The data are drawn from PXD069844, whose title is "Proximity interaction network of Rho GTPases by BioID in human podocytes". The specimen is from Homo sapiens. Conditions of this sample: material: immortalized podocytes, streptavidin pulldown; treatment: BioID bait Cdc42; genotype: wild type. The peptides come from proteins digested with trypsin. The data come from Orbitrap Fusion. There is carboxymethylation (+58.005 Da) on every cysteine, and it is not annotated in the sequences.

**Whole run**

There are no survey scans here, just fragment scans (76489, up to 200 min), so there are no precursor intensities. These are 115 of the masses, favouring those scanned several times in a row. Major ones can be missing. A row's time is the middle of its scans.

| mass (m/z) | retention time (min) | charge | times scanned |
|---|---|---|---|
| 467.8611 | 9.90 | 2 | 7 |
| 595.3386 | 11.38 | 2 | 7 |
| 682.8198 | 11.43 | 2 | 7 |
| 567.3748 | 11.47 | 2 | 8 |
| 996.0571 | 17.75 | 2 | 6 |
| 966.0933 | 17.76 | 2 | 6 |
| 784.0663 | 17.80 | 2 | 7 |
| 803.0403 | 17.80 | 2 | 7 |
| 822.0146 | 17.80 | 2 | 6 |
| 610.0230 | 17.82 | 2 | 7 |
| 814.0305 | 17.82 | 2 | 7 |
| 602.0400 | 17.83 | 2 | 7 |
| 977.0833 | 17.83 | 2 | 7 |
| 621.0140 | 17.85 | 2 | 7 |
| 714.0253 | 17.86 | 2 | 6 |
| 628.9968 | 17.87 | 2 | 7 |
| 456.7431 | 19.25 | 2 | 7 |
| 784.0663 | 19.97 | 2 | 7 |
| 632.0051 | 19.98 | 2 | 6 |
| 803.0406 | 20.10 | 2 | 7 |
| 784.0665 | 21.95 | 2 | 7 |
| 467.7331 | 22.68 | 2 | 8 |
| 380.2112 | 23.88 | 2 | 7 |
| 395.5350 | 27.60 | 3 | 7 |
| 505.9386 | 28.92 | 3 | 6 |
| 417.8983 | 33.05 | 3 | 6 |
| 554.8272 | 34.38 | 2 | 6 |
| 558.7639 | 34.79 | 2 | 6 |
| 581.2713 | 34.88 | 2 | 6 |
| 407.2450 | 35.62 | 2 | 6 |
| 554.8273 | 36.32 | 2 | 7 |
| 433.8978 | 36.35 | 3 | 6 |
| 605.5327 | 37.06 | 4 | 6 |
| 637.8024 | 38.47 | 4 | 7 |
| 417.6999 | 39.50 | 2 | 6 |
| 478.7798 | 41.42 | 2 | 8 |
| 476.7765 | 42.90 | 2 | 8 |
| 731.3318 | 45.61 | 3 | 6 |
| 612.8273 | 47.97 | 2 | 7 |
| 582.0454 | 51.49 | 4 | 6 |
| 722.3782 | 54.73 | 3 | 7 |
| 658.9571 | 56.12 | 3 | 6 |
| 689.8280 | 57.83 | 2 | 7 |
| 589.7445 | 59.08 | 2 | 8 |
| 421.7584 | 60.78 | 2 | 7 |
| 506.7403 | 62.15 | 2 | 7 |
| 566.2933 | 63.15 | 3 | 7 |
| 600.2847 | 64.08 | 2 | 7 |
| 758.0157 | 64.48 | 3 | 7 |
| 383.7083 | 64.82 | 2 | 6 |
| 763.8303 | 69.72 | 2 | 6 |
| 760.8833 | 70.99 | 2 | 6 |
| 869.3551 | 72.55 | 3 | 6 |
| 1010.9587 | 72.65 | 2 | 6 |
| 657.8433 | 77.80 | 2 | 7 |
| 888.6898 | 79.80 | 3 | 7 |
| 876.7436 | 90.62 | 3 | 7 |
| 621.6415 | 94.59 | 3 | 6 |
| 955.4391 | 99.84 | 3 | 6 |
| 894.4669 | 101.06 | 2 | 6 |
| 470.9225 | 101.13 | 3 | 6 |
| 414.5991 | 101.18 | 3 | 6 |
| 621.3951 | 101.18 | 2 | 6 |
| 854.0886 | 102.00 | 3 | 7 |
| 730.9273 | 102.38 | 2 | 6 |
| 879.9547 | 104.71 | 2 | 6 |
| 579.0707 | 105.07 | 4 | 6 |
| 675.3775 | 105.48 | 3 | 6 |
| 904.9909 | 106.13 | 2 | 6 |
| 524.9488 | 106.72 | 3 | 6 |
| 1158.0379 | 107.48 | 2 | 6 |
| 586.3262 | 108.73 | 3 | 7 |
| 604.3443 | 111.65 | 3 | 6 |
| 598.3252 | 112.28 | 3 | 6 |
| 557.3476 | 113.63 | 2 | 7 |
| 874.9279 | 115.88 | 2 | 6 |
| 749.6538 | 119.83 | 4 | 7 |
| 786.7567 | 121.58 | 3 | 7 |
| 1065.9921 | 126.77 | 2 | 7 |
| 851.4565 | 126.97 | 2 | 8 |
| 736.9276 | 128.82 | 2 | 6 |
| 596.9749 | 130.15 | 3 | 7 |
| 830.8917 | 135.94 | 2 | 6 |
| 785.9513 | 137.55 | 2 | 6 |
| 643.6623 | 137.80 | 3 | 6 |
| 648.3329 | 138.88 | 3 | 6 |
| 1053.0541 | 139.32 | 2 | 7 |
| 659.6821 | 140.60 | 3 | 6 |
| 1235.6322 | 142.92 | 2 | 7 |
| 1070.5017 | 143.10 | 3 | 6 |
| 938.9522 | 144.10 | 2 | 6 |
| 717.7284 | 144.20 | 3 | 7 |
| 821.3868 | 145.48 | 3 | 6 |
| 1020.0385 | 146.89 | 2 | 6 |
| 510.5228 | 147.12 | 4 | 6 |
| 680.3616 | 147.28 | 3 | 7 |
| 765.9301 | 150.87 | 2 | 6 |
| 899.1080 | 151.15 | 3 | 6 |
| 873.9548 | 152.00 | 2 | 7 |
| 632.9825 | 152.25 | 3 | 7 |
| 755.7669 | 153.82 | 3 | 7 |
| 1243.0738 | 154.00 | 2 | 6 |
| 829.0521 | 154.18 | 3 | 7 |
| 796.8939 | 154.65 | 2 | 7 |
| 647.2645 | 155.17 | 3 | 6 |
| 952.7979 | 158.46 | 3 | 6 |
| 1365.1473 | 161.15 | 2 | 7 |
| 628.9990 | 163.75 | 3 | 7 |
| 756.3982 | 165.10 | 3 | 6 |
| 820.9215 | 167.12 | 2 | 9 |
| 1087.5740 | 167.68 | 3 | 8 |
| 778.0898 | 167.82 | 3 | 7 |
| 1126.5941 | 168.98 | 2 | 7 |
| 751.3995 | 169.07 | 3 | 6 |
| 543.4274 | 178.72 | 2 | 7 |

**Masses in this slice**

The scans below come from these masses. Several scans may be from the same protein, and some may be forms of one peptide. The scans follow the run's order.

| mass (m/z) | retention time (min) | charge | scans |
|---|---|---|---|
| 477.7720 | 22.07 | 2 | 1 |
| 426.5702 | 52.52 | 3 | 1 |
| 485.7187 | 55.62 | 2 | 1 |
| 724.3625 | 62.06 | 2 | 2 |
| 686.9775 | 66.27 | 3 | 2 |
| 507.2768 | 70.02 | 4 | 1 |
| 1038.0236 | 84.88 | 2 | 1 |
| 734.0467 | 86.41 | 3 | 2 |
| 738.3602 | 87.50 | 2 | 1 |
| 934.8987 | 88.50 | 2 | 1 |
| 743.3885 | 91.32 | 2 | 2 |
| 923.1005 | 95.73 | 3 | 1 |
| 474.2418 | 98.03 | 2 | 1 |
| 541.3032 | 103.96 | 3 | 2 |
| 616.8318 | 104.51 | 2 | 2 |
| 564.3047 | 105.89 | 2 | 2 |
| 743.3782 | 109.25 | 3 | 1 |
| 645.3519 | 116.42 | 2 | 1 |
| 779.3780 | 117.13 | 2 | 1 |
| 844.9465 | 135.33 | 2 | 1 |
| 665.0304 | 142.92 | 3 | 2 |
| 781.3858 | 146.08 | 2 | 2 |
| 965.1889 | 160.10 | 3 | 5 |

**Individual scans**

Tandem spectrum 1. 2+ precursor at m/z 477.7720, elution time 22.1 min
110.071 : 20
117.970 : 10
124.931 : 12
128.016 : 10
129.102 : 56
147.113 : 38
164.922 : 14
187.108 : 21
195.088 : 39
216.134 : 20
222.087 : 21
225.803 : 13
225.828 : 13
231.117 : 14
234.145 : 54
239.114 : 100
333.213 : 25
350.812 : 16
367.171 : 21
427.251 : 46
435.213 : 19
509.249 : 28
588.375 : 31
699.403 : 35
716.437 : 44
Fragment matches:
147.11	y1 +K
234.15	y2 +S
333.21	y3 +V
588.38	y6 +AAI
716.44	y7 +Q
427.25	y8^2 +H
239.11	b2 +TH
367.17	b3 +Q
509.25	b5 +AA
129.10	y1-H2O
216.13	y2-H2O
699.40	y7-NH3
187.11	int(VS)
110.07	imm. H
What it could be:
#1 THQAAIVSK (confidence 99%)

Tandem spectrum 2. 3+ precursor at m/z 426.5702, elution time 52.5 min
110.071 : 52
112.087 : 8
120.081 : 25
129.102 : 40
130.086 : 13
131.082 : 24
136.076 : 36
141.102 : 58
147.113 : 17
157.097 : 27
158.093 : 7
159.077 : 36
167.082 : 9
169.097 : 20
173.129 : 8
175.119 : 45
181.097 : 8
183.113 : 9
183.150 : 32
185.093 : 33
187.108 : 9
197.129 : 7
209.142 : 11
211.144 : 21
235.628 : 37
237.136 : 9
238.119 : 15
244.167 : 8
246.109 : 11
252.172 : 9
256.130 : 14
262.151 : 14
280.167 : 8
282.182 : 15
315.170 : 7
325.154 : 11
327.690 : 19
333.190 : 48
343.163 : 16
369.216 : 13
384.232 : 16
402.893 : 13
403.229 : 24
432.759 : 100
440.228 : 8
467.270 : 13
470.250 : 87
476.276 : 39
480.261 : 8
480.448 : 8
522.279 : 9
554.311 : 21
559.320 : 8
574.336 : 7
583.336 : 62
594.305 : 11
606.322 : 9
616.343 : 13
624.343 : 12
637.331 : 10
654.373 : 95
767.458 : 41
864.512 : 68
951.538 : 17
Fragment matches:
175.12	y1 +R
262.15	y2 +S
333.19	y3 +A
470.25	y4 +H
235.63	y4^2
583.34	y5 +L
654.37	y6 +A
327.69	y6^2
767.46	y7 +L
384.23	y7^2
864.51	y8 +P
432.76	y8^2
951.54	y9 +S
476.28	y9^2
402.89	y12^3 +PSA
169.10	b2 +AP
256.13	b3 +S
624.34	b7
158.09	y1-NH3
467.27	y9-H2O^2
238.12	b3-H2O
606.32	b7-H2O
141.10	a2
131.08	int(SA-CO)
157.10	int(PS-CO)
159.08	int(SA)
167.08	int(PS-H2O)
183.15	int(PL-CO)
185.09	int(PS)
211.14	int(PL)
246.11	int(SAS)
282.18	int(PLA)
343.16	int(PSAS)
369.22	int(ASPL)
110.07	imm. H
112.09	imm. R-NH3
What it could be:
#1 APSASPLALHASR (confidence 99%)

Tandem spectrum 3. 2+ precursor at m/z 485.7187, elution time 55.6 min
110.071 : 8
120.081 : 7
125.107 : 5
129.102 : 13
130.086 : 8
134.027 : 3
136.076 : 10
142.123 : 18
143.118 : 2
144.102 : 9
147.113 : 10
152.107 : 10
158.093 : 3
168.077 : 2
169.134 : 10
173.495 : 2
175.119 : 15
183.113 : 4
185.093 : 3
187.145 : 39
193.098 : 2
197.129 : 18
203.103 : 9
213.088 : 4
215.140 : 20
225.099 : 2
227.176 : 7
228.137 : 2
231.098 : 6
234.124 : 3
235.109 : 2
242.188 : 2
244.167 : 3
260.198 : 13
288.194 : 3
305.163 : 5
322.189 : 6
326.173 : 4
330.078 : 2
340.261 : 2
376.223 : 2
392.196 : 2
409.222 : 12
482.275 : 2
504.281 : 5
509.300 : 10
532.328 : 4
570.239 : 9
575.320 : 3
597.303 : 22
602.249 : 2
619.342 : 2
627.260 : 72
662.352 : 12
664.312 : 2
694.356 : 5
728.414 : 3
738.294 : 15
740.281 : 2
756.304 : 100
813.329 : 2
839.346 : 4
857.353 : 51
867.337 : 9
Fragment matches:
175.12	y1 +R
322.19	y2 +F
409.22	y3 +S
570.24	y4 +C
627.26	y5 +G
756.30	y6 +E
857.35	y7 +T
215.14	b2 +LT
158.09	y1-NH3
305.16	y2-NH3
392.20	y3-NH3
738.29	y6-H2O
839.35	y7-H2O
197.13	b2-H2O
326.17	b3-H2O
187.15	a2
203.10	int(TE-CO)
213.09	int(TE-H2O)
231.10	int(TE)
235.11	int(SF)
120.08	imm. F
What it could be:
#1 LTEGCSFR (confidence 99%)

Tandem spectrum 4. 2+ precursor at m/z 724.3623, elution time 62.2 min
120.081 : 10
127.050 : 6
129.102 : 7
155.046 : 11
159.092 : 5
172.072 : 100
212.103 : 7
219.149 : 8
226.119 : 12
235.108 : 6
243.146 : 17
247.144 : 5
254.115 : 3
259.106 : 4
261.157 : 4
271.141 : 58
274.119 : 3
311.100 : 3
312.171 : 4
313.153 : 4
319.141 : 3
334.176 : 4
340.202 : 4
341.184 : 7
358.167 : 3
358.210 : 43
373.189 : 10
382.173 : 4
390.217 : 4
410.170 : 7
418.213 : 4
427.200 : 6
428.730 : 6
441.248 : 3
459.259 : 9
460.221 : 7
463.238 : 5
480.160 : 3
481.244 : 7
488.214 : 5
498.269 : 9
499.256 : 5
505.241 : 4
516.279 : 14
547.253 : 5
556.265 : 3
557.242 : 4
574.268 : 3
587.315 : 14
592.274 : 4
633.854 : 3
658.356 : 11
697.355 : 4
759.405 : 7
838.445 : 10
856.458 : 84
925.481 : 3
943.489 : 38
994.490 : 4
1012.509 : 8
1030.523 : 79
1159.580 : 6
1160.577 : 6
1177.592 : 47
Fragment matches:
261.16	y2 +NK
358.21	y3 +P
459.26	y4 +T
516.28	y5 +G
587.32	y6 +A
658.36	y7 +A
759.41	y8 +T
856.46	y9 +P
428.73	y9^2
943.49	y10 +S
1030.52	y11 +S
1177.59	y12 +F
172.07	b2 +GN
271.14	b3 +V
418.21	b4 +F
505.24	b5 +S
592.27	b6 +S
129.10	y1-H2O
340.20	y3-H2O
341.18	y3-NH3
441.25	y4-H2O
498.27	y5-H2O
499.26	y5-NH3
838.45	y9-H2O
925.48	y10-H2O
463.24	y10-H2O^2
1012.51	y11-H2O
1159.58	y12-H2O
1160.58	y12-NH3
155.05	b2-NH3
254.12	b3-NH3
488.21	b5-NH3
574.27	b6-H2O
243.15	a3
390.22	a4
212.10	int(PN)
219.15	int(VF-CO)
235.11	int(FS)
247.14	int(VF)
313.15	int(TPN)
334.18	int(VFS)
120.08	imm. F
What it could be:
#1 GNVFSSPTAAGTPNK (confidence 99%)

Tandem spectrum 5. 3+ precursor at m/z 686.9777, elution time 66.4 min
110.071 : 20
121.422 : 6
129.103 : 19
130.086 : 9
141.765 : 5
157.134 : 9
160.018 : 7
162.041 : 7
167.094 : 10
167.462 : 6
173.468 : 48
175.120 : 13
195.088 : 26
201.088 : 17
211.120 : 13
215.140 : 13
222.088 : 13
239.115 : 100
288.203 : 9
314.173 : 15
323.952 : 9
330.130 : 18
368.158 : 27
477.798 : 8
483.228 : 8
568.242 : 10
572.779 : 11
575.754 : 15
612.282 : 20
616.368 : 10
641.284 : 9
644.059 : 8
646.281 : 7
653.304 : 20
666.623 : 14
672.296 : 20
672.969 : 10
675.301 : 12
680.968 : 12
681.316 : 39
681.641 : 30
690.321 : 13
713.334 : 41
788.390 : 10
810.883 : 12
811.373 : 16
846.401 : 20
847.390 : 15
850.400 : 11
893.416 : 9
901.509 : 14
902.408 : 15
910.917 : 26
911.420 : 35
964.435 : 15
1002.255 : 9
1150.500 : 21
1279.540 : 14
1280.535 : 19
Fragment matches:
175.12	y1 +R
288.20	y2 +I
612.28	y4 +YC
713.33	y5 +T
850.40	y6 +H
964.44	y7 +N
1150.50	y9 +GE
575.75	y9^2
1279.54	y10 +E
810.88	y13^2 +EIV
846.40	y14^2 +A
910.92	y15^2 +E
239.12	b2 +TH
368.16	b3 +E
568.24	b5 +AE
681.32	b6 +I
902.41	y15-NH3^2
211.12	a2
680.97	p-H2O^3
201.09	int(EA)
314.17	int(AEI)
330.13	int(EAE)
110.07	imm. H
911.42	y15^2 isotope
1280.54	y10 isotope
What it could be:
#1 THEAEIVEGENHTYCIR (confidence 99%)

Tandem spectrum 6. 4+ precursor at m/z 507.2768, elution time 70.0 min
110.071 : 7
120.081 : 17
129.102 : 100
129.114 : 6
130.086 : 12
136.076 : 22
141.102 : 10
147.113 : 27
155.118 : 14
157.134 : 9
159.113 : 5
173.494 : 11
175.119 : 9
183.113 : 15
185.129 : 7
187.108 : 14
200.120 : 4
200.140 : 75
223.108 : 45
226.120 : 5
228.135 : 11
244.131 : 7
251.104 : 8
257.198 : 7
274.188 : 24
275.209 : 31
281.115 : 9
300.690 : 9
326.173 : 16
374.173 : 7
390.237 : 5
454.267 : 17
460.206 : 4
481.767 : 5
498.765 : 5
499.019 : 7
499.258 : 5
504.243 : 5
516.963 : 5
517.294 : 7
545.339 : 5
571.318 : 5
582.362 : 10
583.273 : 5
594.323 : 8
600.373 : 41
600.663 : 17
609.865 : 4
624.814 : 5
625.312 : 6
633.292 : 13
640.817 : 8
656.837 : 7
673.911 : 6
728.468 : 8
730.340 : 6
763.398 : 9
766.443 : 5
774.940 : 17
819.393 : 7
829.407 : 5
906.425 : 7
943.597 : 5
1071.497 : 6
Fragment matches:
147.11	y1 +K
275.21	y2 +K
390.24	y3 +D
600.37	y5 +PL
300.69	y5^2
728.47	y6 +K
545.34	y9^2 +FTI
609.87	y10^2 +E
673.91	y11^2 +K
774.94	y13^2 +SD
516.96	y13^3
571.32	y14^3 +Y
228.14	b2 +NI
129.10	y1-H2O
130.09	y1-NH3
257.20	y2-H2O
187.11	y3-NH3^2
582.36	y5-H2O
460.21	b8-H2O^2
640.82	b11-H2O^2
200.14	a2
223.11	int(SY-CO)
244.13	int(DK)
251.10	int(SY)
326.17	int(PLD)
454.27	int(KPLD)
120.08	imm. F
136.08	imm. Y
517.29	y13^3 isotope
What it could be:
#1 NISYSDKEFTIKPLDKK (confidence 99%)

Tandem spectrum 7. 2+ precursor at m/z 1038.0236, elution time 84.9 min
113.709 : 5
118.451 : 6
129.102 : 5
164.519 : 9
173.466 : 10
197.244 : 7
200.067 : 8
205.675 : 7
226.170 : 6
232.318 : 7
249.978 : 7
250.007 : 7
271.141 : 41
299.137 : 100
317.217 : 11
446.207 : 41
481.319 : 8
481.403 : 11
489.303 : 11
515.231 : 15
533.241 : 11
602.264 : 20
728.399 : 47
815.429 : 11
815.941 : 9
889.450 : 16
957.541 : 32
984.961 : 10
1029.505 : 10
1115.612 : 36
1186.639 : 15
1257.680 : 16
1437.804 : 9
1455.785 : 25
Fragment matches:
317.22	y3 +GLK
489.30	y5 +TA
957.54	y9
1115.61	y11 +GT
1186.64	y12 +A
1257.68	y13 +A
1455.79	y15 +PT
728.40	y15^2
815.43	y17^2 +SS
200.07	b2 +[+27.9949]-GN
299.14	b3 +V
446.21	b4 +F
533.24	b5 +S
129.10	y1-H2O
515.23	b5-H2O
602.26	b6-H2O
271.14	a3
1029.51	p-NH3^2
What it could be:
#1 [+27.9949]-GNVFSSPTAAGTPNKETAGLK (confidence 90%)

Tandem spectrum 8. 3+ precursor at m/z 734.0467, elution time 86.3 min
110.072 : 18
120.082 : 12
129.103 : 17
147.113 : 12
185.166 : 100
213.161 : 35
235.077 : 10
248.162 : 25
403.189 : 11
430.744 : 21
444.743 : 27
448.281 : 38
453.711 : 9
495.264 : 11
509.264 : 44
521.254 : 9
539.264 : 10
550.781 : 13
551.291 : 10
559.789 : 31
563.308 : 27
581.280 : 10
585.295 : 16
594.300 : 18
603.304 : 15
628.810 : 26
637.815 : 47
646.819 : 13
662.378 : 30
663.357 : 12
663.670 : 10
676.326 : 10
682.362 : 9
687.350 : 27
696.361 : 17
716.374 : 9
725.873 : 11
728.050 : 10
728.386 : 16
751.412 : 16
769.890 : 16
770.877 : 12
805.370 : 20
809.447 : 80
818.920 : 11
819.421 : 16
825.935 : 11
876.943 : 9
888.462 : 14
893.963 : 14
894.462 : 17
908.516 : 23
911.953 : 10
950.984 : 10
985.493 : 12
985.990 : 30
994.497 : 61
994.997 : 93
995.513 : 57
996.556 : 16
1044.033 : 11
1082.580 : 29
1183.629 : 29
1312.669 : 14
Fragment matches:
147.11	y1 +K
248.16	y2 +T
448.28	y4 +SL
563.31	y5 +D
662.38	y6 +V
809.45	y7 +F
908.52	y8 +V
1082.58	y10 +SS
1183.63	y11 +T
1312.67	y12 +E
893.96	y16^2
950.98	y17^2 +N
994.50	y18^2 +S
1044.03	y19^2 +V
213.16	b2 +LV
551.29	b5 +SNH
751.41	b7 +SL
444.74	b8^2 +H
509.26	b9^2 +E
559.79	b10^2 +T
603.30	b11^2 +S
646.82	b12^2 +S
696.36	b13^2 +V
769.89	b14^2 +F
819.42	b15^2 +V
876.94	b16^2 +D
129.10	y1-H2O
985.49	y18-H2O^2
985.99	y18-NH3^2
550.78	b10-H2O^2
594.30	b11-H2O^2
637.82	b12-H2O^2
687.35	b13-H2O^2
185.17	a2
728.05	p-H2O^3
110.07	imm. H
120.08	imm. F
728.39	p-H2O^3 isotope
894.46	y16^2 isotope
995.00	y18^2 isotope
What it could be:
#1 LVSNHSLHETSSVFVDSLTK (confidence 99%)

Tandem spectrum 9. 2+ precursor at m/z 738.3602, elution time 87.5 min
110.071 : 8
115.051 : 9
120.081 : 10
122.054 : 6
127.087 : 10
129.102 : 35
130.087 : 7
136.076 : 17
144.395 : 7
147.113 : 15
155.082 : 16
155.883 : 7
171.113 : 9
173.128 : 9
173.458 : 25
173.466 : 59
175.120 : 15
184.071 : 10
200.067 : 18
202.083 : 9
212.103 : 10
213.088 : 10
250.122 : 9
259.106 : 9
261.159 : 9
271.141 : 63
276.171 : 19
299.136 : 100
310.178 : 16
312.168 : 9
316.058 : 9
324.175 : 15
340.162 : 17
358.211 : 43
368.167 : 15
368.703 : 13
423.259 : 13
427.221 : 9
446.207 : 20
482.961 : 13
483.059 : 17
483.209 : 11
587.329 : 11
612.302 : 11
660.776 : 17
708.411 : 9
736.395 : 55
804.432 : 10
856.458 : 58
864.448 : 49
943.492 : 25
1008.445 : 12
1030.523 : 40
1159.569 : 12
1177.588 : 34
Against scan 4, this peptide measures about 28.00 Da heavier. Shared peaks include scan 4's y2, y3, y9, y10, y11 and y12. Moved by the same mass: scan 4's b2 to 200.07, b3 to 299.14, b4 to 446.21.
Fragment matches:
147.11	y1 +K
261.16	y2 +N
358.21	y3 +P
856.46	y9
943.49	y10 +S
1030.52	y11 +S
1177.59	y12 +F
200.07	b2 +[+27.9949]-GN
299.14	b3 +V
446.21	b4 +F
129.10	y1-H2O
130.09	y1-NH3
1159.57	y12-H2O
271.14	a3
212.10	int(PN)
120.08	imm. F
What it could be:
#1 [+27.9949]-GNVFSSPTAAGTPNK (confidence 85%)
#2 another sequence or form (confidence 15%)

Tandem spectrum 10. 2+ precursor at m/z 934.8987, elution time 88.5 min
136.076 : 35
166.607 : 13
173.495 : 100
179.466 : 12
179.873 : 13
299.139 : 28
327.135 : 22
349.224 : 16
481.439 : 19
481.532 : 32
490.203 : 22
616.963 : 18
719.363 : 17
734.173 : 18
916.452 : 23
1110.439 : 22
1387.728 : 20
Fragment matches:
719.36	y7
1110.44	y10 +DCD
327.14	b2 +YY
490.20	b3 +Y
299.14	a2
136.08	imm. Y
What it could be:
#1 YYYAVVDCDSPETASK (confidence 90%)

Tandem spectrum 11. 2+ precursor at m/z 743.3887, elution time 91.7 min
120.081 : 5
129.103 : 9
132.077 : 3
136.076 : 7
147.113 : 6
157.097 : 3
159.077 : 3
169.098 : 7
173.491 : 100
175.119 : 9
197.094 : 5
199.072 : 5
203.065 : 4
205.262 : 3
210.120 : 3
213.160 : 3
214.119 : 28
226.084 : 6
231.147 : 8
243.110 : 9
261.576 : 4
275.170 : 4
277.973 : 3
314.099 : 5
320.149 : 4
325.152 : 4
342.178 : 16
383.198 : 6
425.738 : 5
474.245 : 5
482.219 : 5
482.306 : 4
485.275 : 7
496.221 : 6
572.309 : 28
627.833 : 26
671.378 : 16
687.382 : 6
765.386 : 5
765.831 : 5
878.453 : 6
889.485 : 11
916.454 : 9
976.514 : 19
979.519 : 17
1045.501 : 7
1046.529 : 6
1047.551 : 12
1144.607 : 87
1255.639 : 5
Fragment matches:
147.11	y1 +K
275.17	y3 +GA
485.28	y5 +LN[-17.0265]
572.31	y6 +S
671.38	y7 +V
889.49	y9 +FA
976.51	y10 +S
1047.55	y11 +A
1144.61	y12 +P
214.12	b2 +VN
342.18	b3 +Q
129.10	y1-H2O
1255.64	y13-NH3
627.83	y13-H2O^2
197.09	b2-NH3
325.15	b3-NH3
159.08	int(AS)
169.10	int(PA)
226.08	int(N[-17.0265]GA)
243.11	int(NQ)
120.08	imm. F
What it could be:
#1 VNQPASFAVSLN[-17.0265]GAK (confidence 70%)
#2 another sequence or form (confidence 30%)

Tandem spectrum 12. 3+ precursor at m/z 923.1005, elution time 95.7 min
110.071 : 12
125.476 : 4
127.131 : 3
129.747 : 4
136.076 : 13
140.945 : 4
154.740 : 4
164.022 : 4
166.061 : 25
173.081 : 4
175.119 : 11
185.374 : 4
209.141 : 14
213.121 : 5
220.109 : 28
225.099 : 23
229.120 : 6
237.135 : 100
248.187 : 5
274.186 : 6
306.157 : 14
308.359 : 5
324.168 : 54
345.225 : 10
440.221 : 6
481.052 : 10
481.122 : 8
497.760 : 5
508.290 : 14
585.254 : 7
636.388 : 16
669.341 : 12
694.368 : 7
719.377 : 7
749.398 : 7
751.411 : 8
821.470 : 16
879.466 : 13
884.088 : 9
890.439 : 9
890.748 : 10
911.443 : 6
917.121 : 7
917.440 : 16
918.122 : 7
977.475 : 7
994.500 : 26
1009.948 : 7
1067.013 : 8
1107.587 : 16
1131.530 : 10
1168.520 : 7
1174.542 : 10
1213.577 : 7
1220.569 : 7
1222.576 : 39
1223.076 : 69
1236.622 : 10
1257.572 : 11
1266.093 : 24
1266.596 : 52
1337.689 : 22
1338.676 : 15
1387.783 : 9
Fragment matches:
175.12	y1 +R
274.19	y2 +V
345.23	y3 +A
508.29	y4 +Y
636.39	y5 +K
751.41	y6 +D
879.47	y7 +Q
994.50	y8 +D
497.76	y8^2
1107.59	y9 +I
1236.62	y10 +E
1337.69	y11 +T
669.34	y11^2
1009.95	y16^2
1222.58	y21^2
1266.09	y22^2 +S
237.14	b2 +VH
324.17	b3 +S
749.40	b8
977.48	y8-NH3
1213.58	y21-H2O^2
1257.57	y22-NH3^2
306.16	b3-H2O
209.14	a2
917.44	p-NH3^3
225.10	int(HS)
229.12	int(ID)
110.07	imm. H
136.08	imm. Y
1223.08	y21^2 isotope
1266.60	y22^2 isotope
What it could be:
#1 VHSPSGALEECYVTEIDQDKYAVR (confidence 99%)

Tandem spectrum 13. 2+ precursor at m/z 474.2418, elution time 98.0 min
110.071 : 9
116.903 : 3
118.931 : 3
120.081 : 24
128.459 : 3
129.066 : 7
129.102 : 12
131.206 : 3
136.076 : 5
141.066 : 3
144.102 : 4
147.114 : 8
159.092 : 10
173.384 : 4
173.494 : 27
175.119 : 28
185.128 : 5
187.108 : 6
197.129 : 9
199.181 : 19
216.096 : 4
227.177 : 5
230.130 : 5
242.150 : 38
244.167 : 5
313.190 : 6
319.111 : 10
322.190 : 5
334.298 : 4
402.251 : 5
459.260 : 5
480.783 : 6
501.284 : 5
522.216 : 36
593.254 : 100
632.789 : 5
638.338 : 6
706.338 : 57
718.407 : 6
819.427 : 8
Fragment matches:
175.12	y1 +R
522.22	y3 +WC
593.25	y4 +A
706.34	y5 +L
819.43	y6 +L
129.07	b2 +GA
242.15	b3 +L
319.11	y2-NH3
185.13	int(AL)
199.18	int(LL-CO)
227.18	int(LL)
159.09	imm. W
What it could be:
#1 GALLAWCR (confidence 99%)

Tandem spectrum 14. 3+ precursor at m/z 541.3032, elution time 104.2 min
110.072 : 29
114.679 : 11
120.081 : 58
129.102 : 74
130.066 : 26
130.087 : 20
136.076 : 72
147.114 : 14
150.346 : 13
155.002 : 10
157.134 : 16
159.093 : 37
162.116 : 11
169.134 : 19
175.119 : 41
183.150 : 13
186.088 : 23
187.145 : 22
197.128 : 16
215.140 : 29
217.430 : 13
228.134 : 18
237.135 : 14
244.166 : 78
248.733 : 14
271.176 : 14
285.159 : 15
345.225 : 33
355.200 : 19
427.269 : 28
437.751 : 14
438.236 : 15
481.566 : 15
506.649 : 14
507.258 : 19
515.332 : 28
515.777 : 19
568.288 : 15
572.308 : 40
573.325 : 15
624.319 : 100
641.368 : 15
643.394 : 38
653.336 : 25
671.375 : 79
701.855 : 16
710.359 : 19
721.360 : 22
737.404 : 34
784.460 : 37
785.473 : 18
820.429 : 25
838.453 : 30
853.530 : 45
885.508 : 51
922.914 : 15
Fragment matches:
147.11	y1 +K
244.17	y2 +P
572.31	y5 +QAE
671.38	y6 +V
784.46	y7 +L
885.51	y8 +T
641.37	y11^2 +PWI
438.24	b4
624.32	b5 +W
737.40	b6 +I
838.45	b7 +T
129.10	y1-H2O
130.09	y1-NH3
355.20	y3-H2O
159.09	imm. W
What it could be:
#1 KDPPWITLVQAEPK (confidence 99%)

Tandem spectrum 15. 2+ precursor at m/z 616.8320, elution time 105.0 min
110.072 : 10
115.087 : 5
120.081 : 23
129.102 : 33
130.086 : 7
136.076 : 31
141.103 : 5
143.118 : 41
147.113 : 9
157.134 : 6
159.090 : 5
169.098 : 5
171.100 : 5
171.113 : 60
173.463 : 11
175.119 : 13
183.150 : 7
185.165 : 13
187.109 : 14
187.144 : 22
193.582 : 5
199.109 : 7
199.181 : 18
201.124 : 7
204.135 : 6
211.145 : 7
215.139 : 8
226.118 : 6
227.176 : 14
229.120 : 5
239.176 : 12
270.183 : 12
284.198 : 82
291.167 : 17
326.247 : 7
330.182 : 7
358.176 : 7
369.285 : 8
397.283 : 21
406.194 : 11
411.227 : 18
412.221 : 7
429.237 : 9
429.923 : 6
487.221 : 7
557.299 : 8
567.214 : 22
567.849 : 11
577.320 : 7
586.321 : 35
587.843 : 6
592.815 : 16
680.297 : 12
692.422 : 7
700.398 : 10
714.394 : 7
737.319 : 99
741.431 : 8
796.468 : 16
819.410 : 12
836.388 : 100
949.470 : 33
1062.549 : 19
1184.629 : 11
Fragment matches:
147.11	y1 +K
204.14	y2 +G
291.17	y3 +S
406.19	y4 +D
567.21	y5 +C
680.30	y6 +L
737.32	y7 +G
836.39	y8 +V
949.47	y9 +L
1062.55	y10 +L
171.11	b2 +AV
284.20	b3 +L
397.28	b4 +L
129.10	y1-H2O
130.09	y1-NH3
187.11	y2-NH3
143.12	a2
369.29	a4
199.18	int(LL-CO)
227.18	int(LL)
270.18	int(LVG)
326.25	int(VLL)
What it could be:
#1 AVLLVGLCDSGK (confidence 99%)

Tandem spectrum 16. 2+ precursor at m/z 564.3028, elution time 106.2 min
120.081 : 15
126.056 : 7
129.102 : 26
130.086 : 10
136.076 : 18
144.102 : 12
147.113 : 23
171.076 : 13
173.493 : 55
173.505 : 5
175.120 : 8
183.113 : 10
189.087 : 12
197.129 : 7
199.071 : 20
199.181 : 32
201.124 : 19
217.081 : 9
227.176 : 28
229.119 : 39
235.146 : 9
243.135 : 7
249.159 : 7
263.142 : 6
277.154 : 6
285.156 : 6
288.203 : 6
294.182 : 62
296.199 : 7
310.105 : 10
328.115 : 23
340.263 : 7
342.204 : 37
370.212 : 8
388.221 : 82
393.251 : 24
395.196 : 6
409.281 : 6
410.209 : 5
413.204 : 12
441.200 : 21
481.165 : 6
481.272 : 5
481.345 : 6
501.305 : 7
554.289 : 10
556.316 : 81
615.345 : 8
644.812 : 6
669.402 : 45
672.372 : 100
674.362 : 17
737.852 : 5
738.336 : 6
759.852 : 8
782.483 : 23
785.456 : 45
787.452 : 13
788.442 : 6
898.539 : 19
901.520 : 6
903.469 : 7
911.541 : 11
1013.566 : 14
Fragment matches:
147.11	y1 +K
294.18	y2 +F
393.25	y3 +V
556.32	y4 +Y
669.40	y5 +I
782.48	y6 +L
911.54	y7 +E
217.08	b2 +ES
129.10	y1-H2O
130.09	y1-NH3
277.15	y2-NH3
199.07	b2-H2O
328.12	b3-H2O
441.20	b4-H2O
554.29	b5-H2O
189.09	a2
410.21	int(YVF)
120.08	imm. F
136.08	imm. Y
What it could be:
#1 ESELIYVFK (confidence 99%)
Another precursor seems to contribute: LDLLGNLPGSK/2 at m/z 563.83, with b2 229.12, b3 342.20, y4 388.22, y5 501.31, y6 615.35, y7 672.37, y8 785.46, y9 898.54, y10 1013.57

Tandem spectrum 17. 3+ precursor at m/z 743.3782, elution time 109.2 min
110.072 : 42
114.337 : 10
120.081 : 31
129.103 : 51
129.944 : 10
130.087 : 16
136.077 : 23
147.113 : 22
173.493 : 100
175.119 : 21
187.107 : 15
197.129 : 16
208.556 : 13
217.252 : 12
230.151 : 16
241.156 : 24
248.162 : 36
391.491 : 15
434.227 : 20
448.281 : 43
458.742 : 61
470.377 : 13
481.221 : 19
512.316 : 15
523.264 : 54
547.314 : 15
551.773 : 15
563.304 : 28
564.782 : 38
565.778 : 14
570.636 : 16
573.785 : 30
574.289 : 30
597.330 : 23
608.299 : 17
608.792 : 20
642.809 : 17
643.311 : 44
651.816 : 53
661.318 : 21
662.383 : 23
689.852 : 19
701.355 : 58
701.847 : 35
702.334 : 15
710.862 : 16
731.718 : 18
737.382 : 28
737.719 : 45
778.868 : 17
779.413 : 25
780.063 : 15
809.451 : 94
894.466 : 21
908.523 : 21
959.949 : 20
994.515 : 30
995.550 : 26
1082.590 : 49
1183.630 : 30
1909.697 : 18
Against scan 8, the neutral mass is about 27.99 Da heavier. The peaks in common include scan 8's y4, y5, y6, y7, y8, y10, y11 and y18^2. Shifted by that mass, divided by the ion's charge: that scan's b2 to 241.16, b7 to 779.41, b8^2 to 458.74, b9^2 to 523.26, b10^2 to 573.79.
Fragment matches:
147.11	y1 +K
248.16	y2 +T
448.28	y4 +SL
563.30	y5 +D
662.38	y6 +V
809.45	y7 +F
908.52	y8 +V
995.55	y9 +S
1082.59	y10 +S
1183.63	y11 +T
994.52	y18^2
241.16	b2 +[+27.9949]-LV
779.41	b7
458.74	b8^2 +H
523.26	b9^2 +E
573.79	b10^2 +T
129.10	y1-H2O
130.09	y1-NH3
230.15	y2-H2O
564.78	b10-H2O^2
608.30	b11-H2O^2
608.79	b11-NH3^2
651.82	b12-H2O^2
701.36	b13-H2O^2
701.85	b13-NH3^2
737.38	p-H2O^3
737.72	p-NH3^3
110.07	imm. H
120.08	imm. F
574.29	b10^2 isotope
What it could be:
#1 [+27.9949]-LVSNHSLHETSSVFVDSLTK (confidence 85%)
#2 another sequence or form (confidence 15%)

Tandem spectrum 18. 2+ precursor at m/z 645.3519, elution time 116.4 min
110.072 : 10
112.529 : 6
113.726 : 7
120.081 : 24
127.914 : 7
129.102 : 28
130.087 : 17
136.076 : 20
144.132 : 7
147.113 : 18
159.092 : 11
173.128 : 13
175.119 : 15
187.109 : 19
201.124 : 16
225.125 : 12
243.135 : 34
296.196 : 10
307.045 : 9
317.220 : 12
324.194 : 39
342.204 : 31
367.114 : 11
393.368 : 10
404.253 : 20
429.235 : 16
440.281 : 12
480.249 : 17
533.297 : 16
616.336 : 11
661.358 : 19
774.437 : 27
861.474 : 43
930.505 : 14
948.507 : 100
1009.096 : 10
Fragment matches:
147.11	y1 +K
317.22	y3 +GL
404.25	y4 +S
533.30	y5 +E
661.36	y6 +Q
774.44	y7 +L
861.47	y8 +S
948.51	y9 +S
243.14	b2 +[+27.9949]-LT
342.20	b3 +V
429.24	b4 +S
129.10	y1-H2O
130.09	y1-NH3
930.51	y9-H2O
225.13	b2-H2O
324.19	b3-H2O
173.13	int(TV-CO)
187.11	int(VS)
201.12	int(TV)
What it could be:
#1 [+27.9949]-LTVSSLQESGLK (confidence 90%)

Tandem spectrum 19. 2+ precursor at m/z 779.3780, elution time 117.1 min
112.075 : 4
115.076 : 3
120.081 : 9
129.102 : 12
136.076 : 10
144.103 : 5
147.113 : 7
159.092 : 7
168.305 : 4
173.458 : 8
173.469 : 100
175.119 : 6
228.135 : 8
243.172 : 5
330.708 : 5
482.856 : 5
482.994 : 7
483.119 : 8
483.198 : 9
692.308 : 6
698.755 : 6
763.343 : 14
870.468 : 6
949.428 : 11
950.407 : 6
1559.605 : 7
Fragment matches:
175.12	y1 +R
692.31	y5
763.34	y6 +A
949.43	y7 +W
228.14	b2 +VQ
159.09	imm. W
What it could be:
#1 VQGPNLWACLENR (confidence 90%)

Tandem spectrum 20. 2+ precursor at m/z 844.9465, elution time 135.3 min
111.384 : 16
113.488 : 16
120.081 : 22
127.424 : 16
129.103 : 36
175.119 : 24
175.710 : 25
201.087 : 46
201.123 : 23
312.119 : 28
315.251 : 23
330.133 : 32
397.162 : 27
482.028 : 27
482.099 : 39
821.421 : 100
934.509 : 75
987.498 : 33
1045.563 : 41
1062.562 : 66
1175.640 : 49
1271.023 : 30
Fragment matches:
175.12	y1 +R
821.42	y7
934.51	y8 +L
1062.56	y9 +Q
1175.64	y10 +L
201.09	b2 +EA
330.13	b3 +E
312.12	b3-H2O
120.08	imm. F
What it could be:
#1 EAEALLQLN[+0.9840]GDFLVR (confidence 80%)
#2 another sequence or form (confidence 20%)

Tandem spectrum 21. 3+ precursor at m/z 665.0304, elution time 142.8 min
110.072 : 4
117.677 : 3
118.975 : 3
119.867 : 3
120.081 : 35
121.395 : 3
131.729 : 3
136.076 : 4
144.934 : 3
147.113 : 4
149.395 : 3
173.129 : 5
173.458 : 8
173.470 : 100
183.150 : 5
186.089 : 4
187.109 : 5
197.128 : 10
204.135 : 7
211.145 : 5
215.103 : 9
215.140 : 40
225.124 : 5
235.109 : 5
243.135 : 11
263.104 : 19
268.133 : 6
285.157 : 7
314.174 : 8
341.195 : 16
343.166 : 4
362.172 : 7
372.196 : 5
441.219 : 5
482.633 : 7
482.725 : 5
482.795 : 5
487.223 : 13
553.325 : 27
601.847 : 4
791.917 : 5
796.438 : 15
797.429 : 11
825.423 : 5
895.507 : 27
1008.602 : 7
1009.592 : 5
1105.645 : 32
Fragment matches:
147.11	y1 +K
204.14	y2 +G
341.20	y3 +H
796.44	y7
895.51	y8 +V
1105.65	y10 +PL
553.33	y10^2
243.14	b2 +EL
187.11	y2-NH3
225.12	b2-H2O
372.20	b3-H2O
487.22	b4-H2O
215.14	a2
183.15	int(PL-CO)
186.09	int(AN)
211.15	int(PL)
215.10	int(DV)
235.11	int(FD-CO)
263.10	int(FD)
285.16	int(VAN)
314.17	int(DVV)
362.17	int(FDV)
110.07	imm. H
120.08	imm. F
What it could be:
#1 ELFDVVANPLVNDLIHGK (confidence 90%)

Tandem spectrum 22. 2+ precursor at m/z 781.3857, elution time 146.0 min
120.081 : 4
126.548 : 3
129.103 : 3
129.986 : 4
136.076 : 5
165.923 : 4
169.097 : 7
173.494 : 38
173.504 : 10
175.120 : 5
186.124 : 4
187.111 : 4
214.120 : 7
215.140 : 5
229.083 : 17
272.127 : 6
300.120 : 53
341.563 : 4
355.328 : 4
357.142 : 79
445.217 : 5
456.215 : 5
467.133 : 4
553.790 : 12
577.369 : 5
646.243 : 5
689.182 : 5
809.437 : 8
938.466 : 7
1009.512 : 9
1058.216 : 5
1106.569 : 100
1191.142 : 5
Fragment matches:
175.12	y1 +R
809.44	y6
1009.51	y8 +AE
1106.57	y9 +P
553.79	y9^2
229.08	b2 +[+27.9949]-AE
300.12	b3 +A
357.14	b4 +G
456.22	b5 +V
445.22	y3-NH3
272.13	a3
169.10	int(PA)
120.08	imm. F
What it could be:
#1 [+27.9949]-AEAGVPAEFSIWTR (confidence 90%)

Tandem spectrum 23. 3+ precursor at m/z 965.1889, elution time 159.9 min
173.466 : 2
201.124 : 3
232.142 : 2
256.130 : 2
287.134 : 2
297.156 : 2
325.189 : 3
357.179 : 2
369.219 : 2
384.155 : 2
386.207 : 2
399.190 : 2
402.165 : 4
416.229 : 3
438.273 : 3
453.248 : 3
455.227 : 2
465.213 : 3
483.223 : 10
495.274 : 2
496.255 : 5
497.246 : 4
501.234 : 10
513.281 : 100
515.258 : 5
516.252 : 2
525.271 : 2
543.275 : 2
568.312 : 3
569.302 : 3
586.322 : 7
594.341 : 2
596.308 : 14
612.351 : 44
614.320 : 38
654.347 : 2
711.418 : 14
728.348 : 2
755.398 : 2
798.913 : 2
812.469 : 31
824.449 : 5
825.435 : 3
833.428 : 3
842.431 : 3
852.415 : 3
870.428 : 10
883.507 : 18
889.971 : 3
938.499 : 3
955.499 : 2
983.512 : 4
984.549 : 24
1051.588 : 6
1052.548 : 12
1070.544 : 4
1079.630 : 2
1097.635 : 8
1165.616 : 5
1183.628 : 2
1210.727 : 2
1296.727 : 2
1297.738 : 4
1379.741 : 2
Fragment matches:
232.14	y2 +GR
416.23	y4 +PS
513.28	y5 +P
612.35	y6 +V
711.42	y7 +V
812.47	y8 +T
883.51	y9 +A
984.55	y10 +T
1097.64	y11 +L
1210.73	y12 +L
386.21	b5
501.23	b6 +D
614.32	b7 +I
824.45	b9 +PI
938.50	b10 +N
1051.59	b11 +I
495.27	y5-H2O
496.26	y5-NH3
594.34	y6-H2O
1079.63	y11-H2O
297.16	b4-H2O
483.22	b6-H2O
596.31	b7-H2O
586.32	a7
201.12	int(IS)
287.13	int(GSAA)
325.19	int(PIN)
438.27	int(IPIN)
654.35	int(PINISE)
What it could be:
#1 VGSAADIPINISETDLSLLTATVVPPSGR (confidence 99%)

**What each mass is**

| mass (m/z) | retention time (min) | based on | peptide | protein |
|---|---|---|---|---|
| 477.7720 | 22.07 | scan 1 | THQAAIVSK | CALD1 |
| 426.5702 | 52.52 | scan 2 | APSASPLALHASR | MICALL1 |
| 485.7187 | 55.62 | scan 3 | LTEGCSFR | RPS27 (or a close relative) |
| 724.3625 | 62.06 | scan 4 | GNVFSSPTAAGTPNK | CALD1 |
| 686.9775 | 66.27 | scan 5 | THEAEIVEGENHTYCIR | FLNA |
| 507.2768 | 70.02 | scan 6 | NISYSDKEFTIKPLDKK | NF2 |
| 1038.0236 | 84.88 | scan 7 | [+27.9949]-GNVFSSPTAAGTPNKETAGLK | CALD1 |
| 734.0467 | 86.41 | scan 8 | LVSNHSLHETSSVFVDSLTK | FLNA |
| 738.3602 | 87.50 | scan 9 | [+27.9949]-GNVFSSPTAAGTPNK | CALD1 |
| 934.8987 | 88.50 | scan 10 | YYYAVVDCDSPETASK | ESF1 |
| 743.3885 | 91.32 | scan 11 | VNQPASFAVSLN[-17.0265]GAK (uncertain) | FLNA, if the peptide is right |
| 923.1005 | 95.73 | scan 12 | VHSPSGALEECYVTEIDQDKYAVR | FLNA |
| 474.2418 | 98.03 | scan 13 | GALLAWCR | MICALL1 |
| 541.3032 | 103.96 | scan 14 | KDPPWITLVQAEPK | MICALL1 |
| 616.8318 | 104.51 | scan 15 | AVLLVGLCDSGK | SRPRB |
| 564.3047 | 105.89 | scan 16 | ESELIYVFK | MICALL1 |
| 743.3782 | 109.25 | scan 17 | [+27.9949]-LVSNHSLHETSSVFVDSLTK | FLNA |
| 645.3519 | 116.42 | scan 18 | [+27.9949]-LTVSSLQESGLK | FLNA |
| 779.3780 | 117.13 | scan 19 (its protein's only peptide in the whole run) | VQGPNLWACLENR | USP33 (rests on one peptide) |
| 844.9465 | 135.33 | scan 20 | EAEALLQLN[+0.9840]GDFLVR (uncertain) | SHC1, if the peptide is right |
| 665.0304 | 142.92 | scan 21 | ELFDVVANPLVNDLIHGK | KIF23 |
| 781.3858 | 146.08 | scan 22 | [+27.9949]-AEAGVPAEFSIWTR | FLNA |
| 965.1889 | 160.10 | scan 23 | VGSAADIPINISETDLSLLTATVVPPSGR | FLNA |

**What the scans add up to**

- Scans 1, 4, 7 and 9: 3 peptides of Caldesmon (CALD1, Q05682). These scans cover residues 666-674 and 719-739 of its 793 residues.
- Scans 2, 13, 14 and 16: 4 peptides of MICAL-like protein 1 (MICALL1, Q8N3F8). These scans cover residues 6-13, 367-380, 482-494 and 739-747 of its 863 residues.
- Scans 5, 8, 12, 17, 18, 22 and 23: 6 peptides of Filamin-A (FLNA, P21333). These scans cover residues 1965-1993, 2185-2201, 2251-2264, 2335-2346, 2368-2391 and 2521-2540 of its 2647 residues. Scan 11 may belong here too.